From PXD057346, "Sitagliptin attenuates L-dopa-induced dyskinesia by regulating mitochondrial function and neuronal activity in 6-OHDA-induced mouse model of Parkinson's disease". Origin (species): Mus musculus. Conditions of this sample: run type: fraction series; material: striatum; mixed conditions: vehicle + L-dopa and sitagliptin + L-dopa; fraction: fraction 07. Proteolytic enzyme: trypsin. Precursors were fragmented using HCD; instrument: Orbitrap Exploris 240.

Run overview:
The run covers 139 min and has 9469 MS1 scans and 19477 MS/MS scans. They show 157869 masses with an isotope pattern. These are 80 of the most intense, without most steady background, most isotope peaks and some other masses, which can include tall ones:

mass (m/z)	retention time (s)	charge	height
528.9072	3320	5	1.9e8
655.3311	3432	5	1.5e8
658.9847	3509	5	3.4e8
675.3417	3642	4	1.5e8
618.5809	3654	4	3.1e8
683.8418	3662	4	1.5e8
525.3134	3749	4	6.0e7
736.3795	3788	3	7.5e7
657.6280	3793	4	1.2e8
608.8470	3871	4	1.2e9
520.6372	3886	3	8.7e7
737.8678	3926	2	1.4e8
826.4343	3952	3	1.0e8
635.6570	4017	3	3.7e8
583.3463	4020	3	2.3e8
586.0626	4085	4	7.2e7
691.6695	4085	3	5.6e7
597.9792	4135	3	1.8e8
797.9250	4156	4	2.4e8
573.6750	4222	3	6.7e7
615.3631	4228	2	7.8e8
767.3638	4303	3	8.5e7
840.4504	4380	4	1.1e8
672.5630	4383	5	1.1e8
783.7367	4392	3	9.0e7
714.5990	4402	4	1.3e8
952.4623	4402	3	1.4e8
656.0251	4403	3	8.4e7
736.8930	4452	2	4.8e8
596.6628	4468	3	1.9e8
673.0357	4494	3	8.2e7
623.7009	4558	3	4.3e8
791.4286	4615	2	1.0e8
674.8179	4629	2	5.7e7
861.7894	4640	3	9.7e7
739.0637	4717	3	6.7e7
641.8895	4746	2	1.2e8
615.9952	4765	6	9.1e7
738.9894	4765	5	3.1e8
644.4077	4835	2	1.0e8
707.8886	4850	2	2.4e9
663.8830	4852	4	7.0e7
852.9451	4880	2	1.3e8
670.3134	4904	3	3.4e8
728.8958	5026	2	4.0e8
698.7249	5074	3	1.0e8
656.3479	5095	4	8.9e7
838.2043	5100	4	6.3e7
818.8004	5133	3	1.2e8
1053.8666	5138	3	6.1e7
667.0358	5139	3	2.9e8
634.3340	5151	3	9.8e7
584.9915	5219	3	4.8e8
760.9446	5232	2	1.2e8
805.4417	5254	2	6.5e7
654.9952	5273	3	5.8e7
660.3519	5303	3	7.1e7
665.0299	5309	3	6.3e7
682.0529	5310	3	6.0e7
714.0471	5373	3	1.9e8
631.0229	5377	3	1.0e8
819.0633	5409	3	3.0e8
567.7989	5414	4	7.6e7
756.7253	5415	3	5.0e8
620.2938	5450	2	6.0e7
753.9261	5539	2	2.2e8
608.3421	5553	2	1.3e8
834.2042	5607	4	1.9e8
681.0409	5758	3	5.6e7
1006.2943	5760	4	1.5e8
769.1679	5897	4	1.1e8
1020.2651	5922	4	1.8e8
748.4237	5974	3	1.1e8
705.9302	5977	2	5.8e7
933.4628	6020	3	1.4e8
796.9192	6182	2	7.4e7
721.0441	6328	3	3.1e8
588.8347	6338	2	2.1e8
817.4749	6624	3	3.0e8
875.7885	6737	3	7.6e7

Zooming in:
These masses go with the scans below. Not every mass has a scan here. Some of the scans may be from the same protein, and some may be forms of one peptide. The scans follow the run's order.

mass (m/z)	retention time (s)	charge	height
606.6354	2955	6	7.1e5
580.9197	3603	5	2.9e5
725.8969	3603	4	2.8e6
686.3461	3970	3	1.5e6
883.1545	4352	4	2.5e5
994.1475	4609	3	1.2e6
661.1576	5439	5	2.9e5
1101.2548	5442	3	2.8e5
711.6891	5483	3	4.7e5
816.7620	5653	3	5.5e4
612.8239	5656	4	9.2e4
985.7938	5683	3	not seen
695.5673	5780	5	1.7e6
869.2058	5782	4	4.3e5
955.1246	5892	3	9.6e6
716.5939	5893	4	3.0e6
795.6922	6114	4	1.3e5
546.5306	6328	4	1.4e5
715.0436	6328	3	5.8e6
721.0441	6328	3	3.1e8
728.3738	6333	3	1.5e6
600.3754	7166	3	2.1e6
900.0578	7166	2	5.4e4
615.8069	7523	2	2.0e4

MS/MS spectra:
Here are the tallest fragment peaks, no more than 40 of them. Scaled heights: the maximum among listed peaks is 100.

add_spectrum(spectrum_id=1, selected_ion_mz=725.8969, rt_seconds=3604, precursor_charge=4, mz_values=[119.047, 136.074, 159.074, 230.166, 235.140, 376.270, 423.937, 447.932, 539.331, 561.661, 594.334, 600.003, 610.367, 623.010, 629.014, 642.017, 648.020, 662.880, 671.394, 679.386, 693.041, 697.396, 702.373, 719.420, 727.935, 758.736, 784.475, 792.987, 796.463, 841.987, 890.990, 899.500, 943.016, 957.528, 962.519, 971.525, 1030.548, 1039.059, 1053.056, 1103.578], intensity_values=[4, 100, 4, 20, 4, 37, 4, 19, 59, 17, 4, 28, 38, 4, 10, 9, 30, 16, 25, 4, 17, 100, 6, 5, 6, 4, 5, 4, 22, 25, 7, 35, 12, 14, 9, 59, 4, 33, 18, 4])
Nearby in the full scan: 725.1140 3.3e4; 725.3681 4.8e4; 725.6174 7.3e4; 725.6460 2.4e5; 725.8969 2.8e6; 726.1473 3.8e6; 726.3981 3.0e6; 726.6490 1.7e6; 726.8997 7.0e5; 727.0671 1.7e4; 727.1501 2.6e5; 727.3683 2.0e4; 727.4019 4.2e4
Ion assignments: 697.396 is y4, 136.074 is imm(Y), 971.525 is b15++, 539.331 is y2, 610.367 is y3, 376.270 is y1, 899.500 is b13++, 648.020 is b15+++, 600.003 is b13+++, 841.987 is b12++, 671.394 is b9++, 796.463 is y5, 230.166 is tag ion, 447.932 is b9+++, 1053.056 is b16++, 561.661 is b12+++, 662.880 is b9-NH3++, 943.016 is b14++, 629.014 is b14+++, 962.519 is b15-H2O++, 890.990 is b13-NH3++, 702.373 is b16+++, 727.935 is b10++, 719.420 is b10-NH3++, 784.475 is b11++, 679.386 is y4-H2O, 1103.578 is y8, 159.074 is internal SA
Best hit: (tmt)-GK(tmt)GIAGRQDILDDSGYVSAYK(tmt)
ID confidence: 99%
From: Tubulin polymerization-promoting protein family member 3 (Tppp3, Q9CRB6)

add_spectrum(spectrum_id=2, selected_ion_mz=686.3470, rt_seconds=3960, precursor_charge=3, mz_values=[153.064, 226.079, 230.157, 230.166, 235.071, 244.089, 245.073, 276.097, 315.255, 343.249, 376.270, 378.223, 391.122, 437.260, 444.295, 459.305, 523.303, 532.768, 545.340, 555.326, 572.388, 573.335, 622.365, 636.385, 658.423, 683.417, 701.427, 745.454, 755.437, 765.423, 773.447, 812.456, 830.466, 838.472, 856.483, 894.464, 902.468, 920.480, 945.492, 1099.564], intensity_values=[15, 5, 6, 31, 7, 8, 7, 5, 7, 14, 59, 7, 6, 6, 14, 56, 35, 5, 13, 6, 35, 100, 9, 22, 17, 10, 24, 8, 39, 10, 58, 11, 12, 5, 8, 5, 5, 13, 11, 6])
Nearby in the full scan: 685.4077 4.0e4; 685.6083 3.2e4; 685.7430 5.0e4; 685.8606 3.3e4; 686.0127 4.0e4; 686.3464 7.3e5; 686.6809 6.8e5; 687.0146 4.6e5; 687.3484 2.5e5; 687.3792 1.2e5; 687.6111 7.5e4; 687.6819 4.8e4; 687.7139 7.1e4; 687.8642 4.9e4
Ion assignments: 573.335 is b3, 376.270 is y1, 773.447 is b5, 459.305 is y2-CH4SO, 755.437 is b5-H2O, 523.303 is y2, 572.388 is y3-CH4SO, 230.166 is tag ion, 701.427 is y4-CH4SO, 636.385 is y3, 444.295 is b2, 343.249 is b1, 920.480 is b6, 545.340 is a3, 830.466 is y5-CH4SO, 945.492 is y6-CH4SO, 765.423 is y4, 745.454 is a5, 856.483 is b6-CH4SO, 244.089 is internal QD, 245.073 is internal DE, 315.255 is a1, 235.071 is internal SM(ox), 391.122 is internal M(ox)QD, 1099.564 is b8-CH4SO, 555.326 is b3-H2O, 902.468 is b6-H2O, 894.464 is y5, 276.097 is internal M(ox)Q
Best hit: (tmt)-LTELSM(ox)QDEELM(ox)K(tmt)
ID confidence: 99%
From: Mitochondrial import inner membrane translocase subunit Tim10 (Timm10, P62073)

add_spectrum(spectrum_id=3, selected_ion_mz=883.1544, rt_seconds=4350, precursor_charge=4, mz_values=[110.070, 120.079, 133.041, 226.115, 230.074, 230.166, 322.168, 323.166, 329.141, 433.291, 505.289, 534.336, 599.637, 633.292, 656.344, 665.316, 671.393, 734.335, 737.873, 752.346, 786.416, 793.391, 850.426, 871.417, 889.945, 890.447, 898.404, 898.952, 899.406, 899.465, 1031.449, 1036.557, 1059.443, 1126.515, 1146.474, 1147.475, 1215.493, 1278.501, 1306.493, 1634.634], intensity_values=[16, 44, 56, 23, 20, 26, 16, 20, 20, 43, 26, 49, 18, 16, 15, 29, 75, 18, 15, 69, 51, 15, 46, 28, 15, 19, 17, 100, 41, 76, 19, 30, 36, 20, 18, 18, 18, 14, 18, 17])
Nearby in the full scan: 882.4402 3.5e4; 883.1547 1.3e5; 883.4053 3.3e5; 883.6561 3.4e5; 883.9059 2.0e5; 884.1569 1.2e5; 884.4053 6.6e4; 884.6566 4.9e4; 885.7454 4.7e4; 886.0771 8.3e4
Ion assignments: 898.952 is y13++, 671.393 is y4, 752.346 is b4, 133.041 is imm(C(cam)), 786.416 is y5, 534.336 is y3, 850.426 is y12++, 120.079 is imm(F), 433.291 is y2, 899.406 is b5, 1059.443 is b6, 1036.557 is y7, 665.316 is b3, 871.417 is a5, 505.289 is b2, 230.166 is tag ion, 226.115 is internal PQ, 230.074 is internal ND, 329.141 is internal VND, 323.166 is internal PPQ, 1031.449 is a6, 890.447 is y13-NH3++, 1147.475 is b7 isotope, 599.637 is y13+++, 1306.493 is b8, 734.335 is b4-H2O, 1146.474 is b7, 1634.634 is b11, 110.070 is imm(H), 633.292 is internal PPQYF, 656.344 is y9++, 737.873 is y10++, 793.391 is y11-NH3++, 889.945 is y13-H2O++, 1278.501 is a8
Best hit: (tmt)-FQC(cam)SFC(cam)SC(cam)VNDVPPQYFQHLDHTGK(tmt)
ID confidence: 99%
From: MKIAA0079 protein (Sec24c, Q80U83)

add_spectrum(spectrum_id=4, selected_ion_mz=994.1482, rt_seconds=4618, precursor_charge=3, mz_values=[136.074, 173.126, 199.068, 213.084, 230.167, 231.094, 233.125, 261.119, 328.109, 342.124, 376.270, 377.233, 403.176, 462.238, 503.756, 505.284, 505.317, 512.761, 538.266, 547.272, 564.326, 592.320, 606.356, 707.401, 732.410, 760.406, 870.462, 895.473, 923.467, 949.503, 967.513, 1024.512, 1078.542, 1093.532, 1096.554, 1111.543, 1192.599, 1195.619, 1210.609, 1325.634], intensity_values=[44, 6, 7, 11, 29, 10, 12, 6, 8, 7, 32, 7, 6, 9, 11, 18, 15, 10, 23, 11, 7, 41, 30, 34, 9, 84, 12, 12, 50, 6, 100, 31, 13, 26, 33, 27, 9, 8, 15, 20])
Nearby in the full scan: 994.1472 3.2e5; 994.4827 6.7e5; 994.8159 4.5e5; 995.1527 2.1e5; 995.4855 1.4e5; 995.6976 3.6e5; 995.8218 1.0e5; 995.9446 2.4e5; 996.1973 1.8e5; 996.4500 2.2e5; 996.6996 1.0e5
Ion assignments: 967.513 is y6, 760.406 is b5, 923.467 is b6, 136.074 is imm(Y), 592.320 is b3, 707.401 is y4, 1096.554 is y7, 376.270 is y1, 1024.512 is b7, 606.356 is y3, 230.167 is tag ion, 1111.543 is b8, 1093.532 is b8-H2O, 1325.634 is b10, 505.284 is b2, 1210.609 is b9, 1078.542 is y7-H2O, 895.473 is a6, 233.125 is internal PY-CO, 870.462 is y5, 213.084 is internal TE-H2O, 231.094 is internal TE, 732.410 is a5, 1192.599 is b9-H2O, 1195.619 is y8, 564.326 is a3, 377.233 is b1, 949.503 is y6-H2O, 261.119 is internal PY, 403.176 is internal TSVD
Best hit: (tmt)-FQSPAYTSVDTEETVEPYTTEK(tmt)
ID confidence: 99%
From: Protein arginine N-methyltransferase 9 (Prmt9, Q3U3W5)

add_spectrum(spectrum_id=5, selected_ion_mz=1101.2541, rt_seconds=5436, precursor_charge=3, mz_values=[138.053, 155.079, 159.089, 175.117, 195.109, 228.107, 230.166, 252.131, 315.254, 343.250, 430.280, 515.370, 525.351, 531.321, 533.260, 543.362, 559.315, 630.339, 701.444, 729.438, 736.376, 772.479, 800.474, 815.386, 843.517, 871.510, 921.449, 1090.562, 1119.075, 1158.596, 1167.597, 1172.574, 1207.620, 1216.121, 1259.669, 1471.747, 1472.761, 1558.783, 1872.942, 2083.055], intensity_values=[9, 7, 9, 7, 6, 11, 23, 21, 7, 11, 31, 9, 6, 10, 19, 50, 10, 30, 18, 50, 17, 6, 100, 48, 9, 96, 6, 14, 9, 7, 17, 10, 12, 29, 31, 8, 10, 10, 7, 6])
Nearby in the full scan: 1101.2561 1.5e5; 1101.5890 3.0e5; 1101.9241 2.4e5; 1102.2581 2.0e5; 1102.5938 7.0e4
Ion assignments: 800.474 is b5, 871.510 is b6, 543.362 is b3, 729.438 is b4, 815.386 is y9, 430.280 is b2, 1259.669 is y11, 630.339 is y11++, 1216.121 is y24++, 230.166 is tag ion, 252.131 is internal PPG, 533.260 is y5, 701.444 is a4, 1167.597 is y23++, 736.376 is y13++, 1090.562 is y21++, 1207.620 is y24-NH3++, 343.250 is b1, 1558.783 is y14, 559.315 is internal PPGPPL, 1472.761 is y13 isotope, 159.089 is imm(W), 843.517 is a6, 1119.075 is y22++, 515.370 is a3, 1471.747 is y13, 1872.942 is y18, 155.079 is internal PG, 175.117 is y1, 315.254 is a1, 1158.596 is y23-H2O++, 525.351 is b3-H2O, 772.479 is a5, 2083.055 is y20, 195.109 is internal PP
Best hit: (tmt)-LSLWAAPPGPPLSGGLSPDSK(tmt)PGGAPSSSR
ID confidence: 99%
From: Arf-GAP with GTPase, ANK repeat and PH domain-containing protein 2 (Agap2, Q3UHD9)

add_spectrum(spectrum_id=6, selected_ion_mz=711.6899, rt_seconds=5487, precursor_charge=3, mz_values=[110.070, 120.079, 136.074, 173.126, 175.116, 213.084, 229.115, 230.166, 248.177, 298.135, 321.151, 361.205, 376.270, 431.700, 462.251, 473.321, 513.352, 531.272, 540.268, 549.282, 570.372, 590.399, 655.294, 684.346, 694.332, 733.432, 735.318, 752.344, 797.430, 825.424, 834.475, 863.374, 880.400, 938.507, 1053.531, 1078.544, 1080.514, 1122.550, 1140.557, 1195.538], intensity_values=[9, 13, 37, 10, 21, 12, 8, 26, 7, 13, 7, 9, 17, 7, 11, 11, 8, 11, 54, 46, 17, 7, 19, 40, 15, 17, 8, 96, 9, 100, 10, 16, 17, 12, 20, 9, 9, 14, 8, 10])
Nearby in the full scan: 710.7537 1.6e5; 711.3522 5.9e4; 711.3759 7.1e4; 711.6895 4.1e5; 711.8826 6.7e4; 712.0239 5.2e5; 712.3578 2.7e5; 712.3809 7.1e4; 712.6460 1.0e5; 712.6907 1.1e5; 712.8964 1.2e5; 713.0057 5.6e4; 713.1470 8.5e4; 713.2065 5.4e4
Ion assignments: 825.424 is b5, 752.344 is y6, 540.268 is y4, 549.282 is b3, 136.074 is imm(Y), 230.166 is tag ion, 175.116 is y1, 1053.531 is b7, 655.294 is y5, 880.400 is y7, 863.374 is y7-NH3, 694.332 is b4-H2O, 1122.550 is b8-H2O, 938.507 is b6, 213.084 is internal PD, 531.272 is b3-H2O, 462.251 is b2, 1195.538 is y10, 1080.514 is y9, 361.205 is b1, 797.430 is a5, 229.115 is internal ID, 1140.557 is b8, 735.318 is y6-NH3, 431.700 is y7-H2O++, 321.151 is y2-NH3
Best hit: (tmt)-MTSYIIDSLQPDTTYR
ID confidence: 99%
From: Fibronectin type-III domain-containing protein 3A (Fndc3a, Q8BX90)

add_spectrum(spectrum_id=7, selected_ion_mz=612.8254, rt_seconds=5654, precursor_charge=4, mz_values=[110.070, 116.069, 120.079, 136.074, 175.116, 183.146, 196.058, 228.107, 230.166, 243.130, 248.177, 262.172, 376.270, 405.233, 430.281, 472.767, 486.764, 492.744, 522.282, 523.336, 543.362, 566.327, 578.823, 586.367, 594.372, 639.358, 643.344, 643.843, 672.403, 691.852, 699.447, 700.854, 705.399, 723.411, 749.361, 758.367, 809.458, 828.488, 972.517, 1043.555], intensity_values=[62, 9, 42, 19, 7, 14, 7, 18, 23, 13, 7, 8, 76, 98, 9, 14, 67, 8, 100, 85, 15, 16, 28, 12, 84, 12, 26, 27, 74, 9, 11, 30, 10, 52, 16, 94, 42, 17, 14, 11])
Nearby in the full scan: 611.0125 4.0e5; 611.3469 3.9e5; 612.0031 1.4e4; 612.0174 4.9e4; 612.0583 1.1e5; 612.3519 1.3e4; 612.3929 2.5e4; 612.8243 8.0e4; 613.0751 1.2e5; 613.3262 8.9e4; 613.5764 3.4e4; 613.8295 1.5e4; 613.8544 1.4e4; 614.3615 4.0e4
Ion assignments: 522.282 is b7++, 405.233 is b5++, 758.367 is b11++, 523.336 is y2, 594.372 is y3, 376.270 is y1, 672.403 is b4, 486.764 is b6++, 110.070 is imm(H), 723.411 is y4, 120.079 is imm(F), 809.458 is b5, 700.854 is b10++, 578.823 is b8++, 643.843 is b9++ isotope, 643.344 is b9++, 230.166 is tag ion, 136.074 is imm(Y), 749.361 is b11-H2O++, 543.362 is b3, 972.517 is b6, 243.130 is internal LE, 1043.555 is b7, 705.399 is y4-H2O, 430.281 is b2, 691.852 is b10-H2O++, 262.172 is y2++
Best hit: (tmt)-TVLEHYALEDDPLEAFK(tmt)
ID confidence: 99%
From: Mitochondrial import inner membrane translocase subunit TIM50 (Timm50, Q9D880)

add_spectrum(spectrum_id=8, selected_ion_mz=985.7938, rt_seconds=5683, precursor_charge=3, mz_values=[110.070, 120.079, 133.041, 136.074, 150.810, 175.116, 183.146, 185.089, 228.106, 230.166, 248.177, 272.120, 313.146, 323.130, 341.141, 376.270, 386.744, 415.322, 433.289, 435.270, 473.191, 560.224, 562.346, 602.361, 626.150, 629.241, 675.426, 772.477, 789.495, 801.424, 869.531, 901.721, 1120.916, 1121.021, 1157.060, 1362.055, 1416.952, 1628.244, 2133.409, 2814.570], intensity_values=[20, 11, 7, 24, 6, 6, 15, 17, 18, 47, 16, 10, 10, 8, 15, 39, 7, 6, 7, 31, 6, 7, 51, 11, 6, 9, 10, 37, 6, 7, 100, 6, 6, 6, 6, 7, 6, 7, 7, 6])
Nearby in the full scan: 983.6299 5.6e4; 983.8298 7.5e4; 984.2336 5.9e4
Ion assignments: 869.531 is y5, 562.346 is y2, 230.166 is tag ion, 376.270 is y1, 772.477 is y4, 435.270 is y5++, 136.074 is imm(Y), 185.089 is b2, 341.141 is b4-H2O, 272.120 is b3, 675.426 is y3, 629.241 is b7-H2O, 560.224 is b6, 386.744 is y4++, 473.191 is b5
Best hit: (ac)-AASSNSSLSGSSVSSDAEEYQPPIWK(tmt)
ID confidence: 90%
From: Chimaerin (Chn2, Q3V2R3)

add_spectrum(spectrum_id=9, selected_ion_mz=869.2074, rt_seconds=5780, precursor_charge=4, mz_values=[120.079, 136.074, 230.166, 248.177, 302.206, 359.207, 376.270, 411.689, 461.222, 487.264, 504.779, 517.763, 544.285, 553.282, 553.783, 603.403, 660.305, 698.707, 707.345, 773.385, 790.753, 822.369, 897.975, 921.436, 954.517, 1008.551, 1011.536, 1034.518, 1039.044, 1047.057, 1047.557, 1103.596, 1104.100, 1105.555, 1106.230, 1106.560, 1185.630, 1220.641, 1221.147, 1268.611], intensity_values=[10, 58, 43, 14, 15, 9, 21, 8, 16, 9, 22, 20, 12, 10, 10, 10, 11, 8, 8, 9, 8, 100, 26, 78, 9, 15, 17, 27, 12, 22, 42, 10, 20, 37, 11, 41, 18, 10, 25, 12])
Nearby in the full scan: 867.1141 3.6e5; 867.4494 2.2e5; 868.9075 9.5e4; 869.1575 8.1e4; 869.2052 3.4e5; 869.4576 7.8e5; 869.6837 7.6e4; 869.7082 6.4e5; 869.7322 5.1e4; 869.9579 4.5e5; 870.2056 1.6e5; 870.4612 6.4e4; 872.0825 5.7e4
Ion assignments: 822.369 is b5, 921.436 is b6, 136.074 is imm(Y), 230.166 is tag ion, 1047.557 is y14++ isotope, 1106.560 is y7-NH3, 1105.555 is b8, 1034.518 is b7, 897.975 is y11++, 1221.147 is y17++ isotope, 1047.057 is y14++, 504.779 is y6++, 376.270 is y1, 1104.100 is y15++ isotope, 1011.536 is y13++, 1008.551 is y6, 302.206 is y3++, 1268.611 is b9, 544.285 is b3, 603.403 is y3, 1220.641 is y17++, 1103.596 is y15++, 553.783 is y7-NH3++, 553.282 is y7-H2O++, 120.079 is imm(F), 954.517 is y12++, 359.207 is b1, 487.264 is b2, 707.345 is b4
Best hit: (tmt)-EQGYDVIAYLANIGQK(tmt)EDFEEARK(tmt)
ID confidence: 99%
From: Argininosuccinate synthase (Ass1, P16460)

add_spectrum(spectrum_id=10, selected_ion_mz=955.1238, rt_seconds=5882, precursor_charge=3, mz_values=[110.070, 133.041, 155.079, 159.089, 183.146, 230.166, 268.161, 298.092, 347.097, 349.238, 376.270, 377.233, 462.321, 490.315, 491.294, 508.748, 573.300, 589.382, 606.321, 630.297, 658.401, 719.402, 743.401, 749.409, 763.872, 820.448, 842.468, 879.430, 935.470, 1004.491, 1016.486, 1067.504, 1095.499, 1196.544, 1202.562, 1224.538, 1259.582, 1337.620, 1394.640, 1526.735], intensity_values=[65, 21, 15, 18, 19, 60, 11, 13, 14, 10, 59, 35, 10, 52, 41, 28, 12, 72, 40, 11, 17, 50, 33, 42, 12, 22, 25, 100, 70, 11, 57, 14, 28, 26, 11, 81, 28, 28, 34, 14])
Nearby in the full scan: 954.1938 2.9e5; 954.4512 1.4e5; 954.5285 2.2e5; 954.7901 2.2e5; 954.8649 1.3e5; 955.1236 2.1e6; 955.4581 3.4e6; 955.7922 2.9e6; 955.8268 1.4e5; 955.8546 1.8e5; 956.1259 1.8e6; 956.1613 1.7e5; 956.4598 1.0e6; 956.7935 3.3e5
Ion assignments: 879.430 is y5, 1224.538 is b8, 589.382 is b3, 935.470 is b6, 110.070 is imm(H), 230.166 is tag ion, 376.270 is y1, 1016.486 is y6, 490.315 is b2, 719.402 is y4, 749.409 is b4, 491.294 is y2, 606.321 is y3, 377.233 is b1, 1394.640 is b10, 1337.620 is b9, 1259.582 is y8, 508.748 is y6++, 1095.499 is b7, 1196.544 is a8, 820.448 is b5, 133.041 is imm(C(cam)), 159.089 is imm(W), 155.079 is internal GP, 1067.504 is a7, 1526.735 is y11, 347.097 is internal C(cam)AD, 298.092 is internal HC(cam), 763.872 is y11++, 268.161 is internal IGP, 1202.562 is y7, 630.297 is y8++, 349.238 is a1, 462.321 is a2
Best hit: (tmt)-FLVC(cam)ADC(cam)EIGPIGWHC(cam)LDDK(tmt)
ID confidence: 99%
From: Guanine nucleotide exchange factor MSS4 (Rabif, Q91X96)

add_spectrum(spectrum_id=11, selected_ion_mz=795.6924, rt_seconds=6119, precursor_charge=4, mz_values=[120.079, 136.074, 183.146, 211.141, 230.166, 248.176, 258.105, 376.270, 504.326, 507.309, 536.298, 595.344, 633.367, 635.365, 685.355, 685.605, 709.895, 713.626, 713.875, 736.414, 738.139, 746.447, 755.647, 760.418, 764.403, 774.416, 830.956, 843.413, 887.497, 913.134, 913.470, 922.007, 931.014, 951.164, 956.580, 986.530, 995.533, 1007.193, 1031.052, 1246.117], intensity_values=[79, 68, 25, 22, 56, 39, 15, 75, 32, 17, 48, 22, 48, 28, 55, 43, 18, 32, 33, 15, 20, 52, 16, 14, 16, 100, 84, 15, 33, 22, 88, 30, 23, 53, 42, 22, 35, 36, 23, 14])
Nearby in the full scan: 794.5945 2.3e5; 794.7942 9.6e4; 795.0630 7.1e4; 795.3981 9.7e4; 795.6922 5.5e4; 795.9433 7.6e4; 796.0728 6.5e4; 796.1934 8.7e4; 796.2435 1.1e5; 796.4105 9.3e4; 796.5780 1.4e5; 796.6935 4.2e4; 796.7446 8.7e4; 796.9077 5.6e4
Ion assignments: 774.416 is b9++, 913.470 is y19+++, 830.956 is b10++, 376.270 is y1, 136.074 is imm(Y), 230.166 is tag ion, 746.447 is y4, 633.367 is y3, 956.580 is y6, 995.533 is b13++, 887.497 is b11++, 504.326 is y2, 922.007 is b12-H2O++, 183.146 is internal PI-CO, 1031.052 is b14++, 931.014 is b12++, 986.530 is b13-H2O++, 595.344 is b6++, 211.141 is internal PI, 709.895 is b8++, 258.105 is internal QE, 760.418 is y11++
Best hit: (tmt)-LVC(cam)TK(tmt)ETQELLSEAYPILEQK(tmt)
ID confidence: 99%
From: Vezatin (Vezt, Q3ZK22)

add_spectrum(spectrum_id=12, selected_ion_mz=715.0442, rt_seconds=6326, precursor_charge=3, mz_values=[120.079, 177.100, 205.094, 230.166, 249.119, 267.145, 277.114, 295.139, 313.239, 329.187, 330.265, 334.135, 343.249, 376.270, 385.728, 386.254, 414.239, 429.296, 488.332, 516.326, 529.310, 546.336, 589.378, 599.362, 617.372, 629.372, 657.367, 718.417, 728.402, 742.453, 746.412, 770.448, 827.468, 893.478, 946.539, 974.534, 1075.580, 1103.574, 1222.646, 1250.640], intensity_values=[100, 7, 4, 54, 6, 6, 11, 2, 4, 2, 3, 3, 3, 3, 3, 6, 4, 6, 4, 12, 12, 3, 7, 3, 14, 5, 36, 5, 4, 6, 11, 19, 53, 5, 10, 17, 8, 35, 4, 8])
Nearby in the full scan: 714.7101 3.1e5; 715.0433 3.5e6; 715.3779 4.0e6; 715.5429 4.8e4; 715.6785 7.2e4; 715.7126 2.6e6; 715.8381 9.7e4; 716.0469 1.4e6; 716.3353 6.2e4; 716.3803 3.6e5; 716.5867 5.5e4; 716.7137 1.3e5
Ion assignments: 120.079 is imm(F), 230.166 is tag ion, 827.468 is b6, 657.367 is b4, 1103.574 is b8, 770.448 is b5, 974.534 is b7, 617.372 is y4, 516.326 is y3, 529.310 is b3, 746.412 is y5, 277.114 is internal FE, 946.539 is a7, 1250.640 is b9, 1075.580 is a8, 177.100 is internal GF-CO, 429.296 is y2-H2O, 249.119 is internal FE-CO, 742.453 is a5, 267.145 is internal FF-CO, 629.372 is a4, 893.478 is y6, 205.094 is internal GF, 1222.646 is a9, 728.402 is y5-H2O, 343.249 is b1, 334.135 is internal GFE, 599.362 is y4-H2O, 376.270 is y1, 295.139 is internal FF
Best hit: (tmt)-LGEQLGFEFFETS(-h2o)AK(tmt)
ID confidence: 60%
From: Ras-related protein Rab-3C (Rab3c, P62823), if the peptide is right

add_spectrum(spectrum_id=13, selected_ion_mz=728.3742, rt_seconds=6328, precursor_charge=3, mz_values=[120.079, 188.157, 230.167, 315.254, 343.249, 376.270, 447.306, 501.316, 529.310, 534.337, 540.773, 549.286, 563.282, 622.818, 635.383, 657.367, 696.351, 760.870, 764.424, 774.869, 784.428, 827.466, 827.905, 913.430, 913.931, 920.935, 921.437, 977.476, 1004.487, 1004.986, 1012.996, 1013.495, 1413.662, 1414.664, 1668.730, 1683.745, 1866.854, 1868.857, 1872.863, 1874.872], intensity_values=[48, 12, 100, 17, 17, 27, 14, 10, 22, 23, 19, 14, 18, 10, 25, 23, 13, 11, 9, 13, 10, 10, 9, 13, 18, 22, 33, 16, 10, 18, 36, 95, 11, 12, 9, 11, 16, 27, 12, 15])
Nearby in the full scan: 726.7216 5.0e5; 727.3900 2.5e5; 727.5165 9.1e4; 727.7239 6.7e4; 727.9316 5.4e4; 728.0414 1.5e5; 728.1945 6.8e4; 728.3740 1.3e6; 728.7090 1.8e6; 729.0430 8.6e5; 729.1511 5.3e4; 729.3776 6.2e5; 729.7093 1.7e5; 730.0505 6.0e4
Ion assignments: 230.167 is tag ion, 120.079 is imm(F), 921.437 is y14++ isotope, 376.270 is y1, 635.383 is y4, 534.337 is y3, 657.367 is b4, 920.935 is y14++, 529.310 is b3, 343.249 is b1, 315.254 is a1, 447.306 is y2, 1414.664 is y10 isotope, 1413.662 is y10, 827.466 is b6, 501.316 is a3, 827.905 is y12++, 764.424 is y5
Best hit: (tmt)-LGEQLGFEFFETSAK(tmt) with a sodium ion in place of a proton (+21.982 Da); the site is not settled
ID confidence: 90%
From: Ras-related protein Rab-3C (Rab3c, P62823)

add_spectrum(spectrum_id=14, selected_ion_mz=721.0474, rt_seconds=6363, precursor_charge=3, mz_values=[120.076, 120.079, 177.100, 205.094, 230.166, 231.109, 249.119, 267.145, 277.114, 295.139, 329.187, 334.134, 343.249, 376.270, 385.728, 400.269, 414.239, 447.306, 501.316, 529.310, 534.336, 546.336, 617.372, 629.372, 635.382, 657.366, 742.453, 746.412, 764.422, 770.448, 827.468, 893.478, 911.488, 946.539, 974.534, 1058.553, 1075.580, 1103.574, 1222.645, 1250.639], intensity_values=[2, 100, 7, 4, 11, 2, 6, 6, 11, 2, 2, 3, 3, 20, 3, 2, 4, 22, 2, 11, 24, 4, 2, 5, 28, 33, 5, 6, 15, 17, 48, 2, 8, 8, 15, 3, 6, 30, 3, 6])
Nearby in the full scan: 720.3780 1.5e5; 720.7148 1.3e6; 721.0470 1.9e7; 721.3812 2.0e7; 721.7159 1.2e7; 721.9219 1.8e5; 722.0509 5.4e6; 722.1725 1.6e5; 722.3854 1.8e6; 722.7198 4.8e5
Relative to scan 13, this peptide measures about 21.98 Da lighter. Shared peaks include scan 13's b3, b4, b6, y1, y2, y3, y4 and y5.
Ion assignments: 120.079 is imm(F), 827.468 is b6, 657.366 is b4, 1103.574 is b8, 635.382 is y4, 534.336 is y3, 447.306 is y2, 376.270 is y1, 770.448 is b5, 974.534 is b7, 764.422 is y5, 529.310 is b3, 277.114 is internal FE, 230.166 is tag ion, 911.488 is y6, 946.539 is a7, 177.100 is internal GF-CO, 249.119 is internal FE-CO, 267.145 is internal FF-CO, 1075.580 is a8, 1250.639 is b9, 746.412 is y5-H2O, 742.453 is a5, 629.372 is a4, 205.094 is internal GF, 1222.645 is a9, 343.249 is b1, 334.134 is internal GFE, 1058.553 is y7, 295.139 is internal FF, 400.269 is b2, 501.316 is a3, 893.478 is y6-H2O, 617.372 is y4-H2O
Best hit: (tmt)-LGEQLGFEFFETSAK(tmt)
ID confidence: 99%
From: Ras-related protein Rab-3C (Rab3c, P62823)

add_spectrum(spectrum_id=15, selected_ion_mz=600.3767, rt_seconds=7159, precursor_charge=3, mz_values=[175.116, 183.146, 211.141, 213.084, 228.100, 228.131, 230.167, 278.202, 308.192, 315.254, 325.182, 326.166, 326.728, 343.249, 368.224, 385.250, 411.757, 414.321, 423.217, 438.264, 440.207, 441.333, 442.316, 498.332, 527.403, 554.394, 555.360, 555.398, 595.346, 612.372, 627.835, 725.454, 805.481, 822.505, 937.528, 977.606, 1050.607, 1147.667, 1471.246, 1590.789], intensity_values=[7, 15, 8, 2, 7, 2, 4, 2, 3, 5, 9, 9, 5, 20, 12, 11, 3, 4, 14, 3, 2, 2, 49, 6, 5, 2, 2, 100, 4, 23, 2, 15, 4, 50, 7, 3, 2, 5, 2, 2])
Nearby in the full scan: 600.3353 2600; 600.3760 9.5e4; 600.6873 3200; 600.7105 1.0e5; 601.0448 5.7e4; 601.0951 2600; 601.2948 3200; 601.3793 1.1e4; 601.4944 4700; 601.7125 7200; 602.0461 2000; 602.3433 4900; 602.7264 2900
Ion assignments: 555.398 is b3, 822.505 is y7, 442.316 is b2, 612.372 is y5, 343.249 is b1, 183.146 is internal LP-CO, 725.454 is y6, 423.217 is internal PPLD, 368.224 is y3-NH3, 385.250 is y3, 326.166 is internal PLD, 325.182 is internal PLN, 211.141 is internal LP, 937.528 is y8, 175.116 is y1, 498.332 is y4, 315.254 is a1, 1147.667 is y10, 527.403 is a3, 230.167 is tag ion, 805.481 is y7-NH3, 595.346 is y5-NH3, 414.321 is a2, 977.606 is b7, 411.757 is y7++, 308.192 is internal LPP, 438.264 is internal PLNL, 440.207 is internal DPLN, 228.131 is internal LN, 1050.607 is y9, 213.084 is internal DP
Best hit: (tmt)-LVLPPLDPLNLPLR
ID confidence: 99%
From: Superkiller complex protein 2 (Skic2, Q6NZR5)

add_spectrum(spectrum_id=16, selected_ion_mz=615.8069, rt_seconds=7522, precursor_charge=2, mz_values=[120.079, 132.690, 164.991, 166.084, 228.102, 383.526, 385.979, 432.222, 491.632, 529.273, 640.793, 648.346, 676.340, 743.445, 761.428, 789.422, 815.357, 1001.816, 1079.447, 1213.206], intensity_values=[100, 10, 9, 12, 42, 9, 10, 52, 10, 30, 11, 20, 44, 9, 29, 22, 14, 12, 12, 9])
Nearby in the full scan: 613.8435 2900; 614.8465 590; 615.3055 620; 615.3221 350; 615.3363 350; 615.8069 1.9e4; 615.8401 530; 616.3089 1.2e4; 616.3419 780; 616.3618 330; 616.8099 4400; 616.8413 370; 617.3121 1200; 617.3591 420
Ion assignments: 120.079 is imm(F), 432.222 is b2, 676.340 is b4, 529.273 is b3, 761.428 is a5, 789.422 is b5, 648.346 is a4, 166.084 is y1
Best hit: (tmt)-SDPFLEFF
ID confidence: 99%
From: Copine-1 (Cpne1, Q8C166)

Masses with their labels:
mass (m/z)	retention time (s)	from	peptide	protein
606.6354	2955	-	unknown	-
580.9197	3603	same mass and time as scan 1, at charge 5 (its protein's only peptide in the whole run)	(tmt)-GK(tmt)GIAGRQDILDDSGYVSAYK(tmt)	Tppp3 (rests on one peptide)
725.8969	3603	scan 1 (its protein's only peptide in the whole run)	(tmt)-GK(tmt)GIAGRQDILDDSGYVSAYK(tmt)	Tppp3 (rests on one peptide)
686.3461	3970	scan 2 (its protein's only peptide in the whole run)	(tmt)-LTELSM(ox)QDEELM(ox)K(tmt)	Timm10 (rests on one peptide)
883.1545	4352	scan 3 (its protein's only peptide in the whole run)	(tmt)-FQC(cam)SFC(cam)SC(cam)VNDVPPQYFQHLDHTGK(tmt)	Sec24c (rests on one peptide)
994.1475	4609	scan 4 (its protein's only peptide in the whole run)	(tmt)-FQSPAYTSVDTEETVEPYTTEK(tmt)	Prmt9 (rests on one peptide)
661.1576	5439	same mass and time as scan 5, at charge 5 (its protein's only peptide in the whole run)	(tmt)-LSLWAAPPGPPLSGGLSPDSK(tmt)PGGAPSSSR	Agap2 (rests on one peptide)
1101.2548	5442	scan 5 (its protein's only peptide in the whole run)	(tmt)-LSLWAAPPGPPLSGGLSPDSK(tmt)PGGAPSSSR	Agap2 (rests on one peptide)
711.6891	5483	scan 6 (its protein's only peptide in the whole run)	(tmt)-MTSYIIDSLQPDTTYR	Fndc3a (rests on one peptide)
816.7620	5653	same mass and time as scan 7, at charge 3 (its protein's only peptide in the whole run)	(tmt)-TVLEHYALEDDPLEAFK(tmt)	Timm50 (rests on one peptide)
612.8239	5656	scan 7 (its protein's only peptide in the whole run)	(tmt)-TVLEHYALEDDPLEAFK(tmt)	Timm50 (rests on one peptide)
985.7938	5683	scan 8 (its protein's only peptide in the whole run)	(ac)-AASSNSSLSGSSVSSDAEEYQPPIWK(tmt)	Chn2 (rests on one peptide)
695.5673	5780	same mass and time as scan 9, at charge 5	(tmt)-EQGYDVIAYLANIGQK(tmt)EDFEEARK(tmt)	Ass1
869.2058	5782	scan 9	(tmt)-EQGYDVIAYLANIGQK(tmt)EDFEEARK(tmt)	Ass1
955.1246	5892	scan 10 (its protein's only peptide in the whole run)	(tmt)-FLVC(cam)ADC(cam)EIGPIGWHC(cam)LDDK(tmt)	Rabif (rests on one peptide)
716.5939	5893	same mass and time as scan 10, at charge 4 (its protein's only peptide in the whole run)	(tmt)-FLVC(cam)ADC(cam)EIGPIGWHC(cam)LDDK(tmt)	Rabif (rests on one peptide)
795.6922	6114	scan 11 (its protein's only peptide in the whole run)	(tmt)-LVC(cam)TK(tmt)ETQELLSEAYPILEQK(tmt)	Vezt (rests on one peptide)
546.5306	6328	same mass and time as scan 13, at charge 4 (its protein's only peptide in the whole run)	(tmt)-LGEQLGFEFFETSAK(tmt) plus a sodium ion in place of a proton (+21.982 Da), site not determined	Rab3c (rests on one peptide)
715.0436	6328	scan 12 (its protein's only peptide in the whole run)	(tmt)-LGEQLGFEFFETS(-h2o)AK(tmt) (uncertain)	Rab3c, if the peptide is right (rests on one peptide)
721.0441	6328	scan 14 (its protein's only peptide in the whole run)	(tmt)-LGEQLGFEFFETSAK(tmt)	Rab3c (rests on one peptide)
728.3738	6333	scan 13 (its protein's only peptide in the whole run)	(tmt)-LGEQLGFEFFETSAK(tmt) and a sodium ion in place of a proton (+21.982 Da), position not fixed by the fragments	Rab3c (rests on one peptide)
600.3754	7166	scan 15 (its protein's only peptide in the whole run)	(tmt)-LVLPPLDPLNLPLR	Skic2 (rests on one peptide)
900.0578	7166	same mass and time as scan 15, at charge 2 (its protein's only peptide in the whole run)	(tmt)-LVLPPLDPLNLPLR	Skic2 (rests on one peptide)
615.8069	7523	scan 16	(tmt)-SDPFLEFF	Cpne1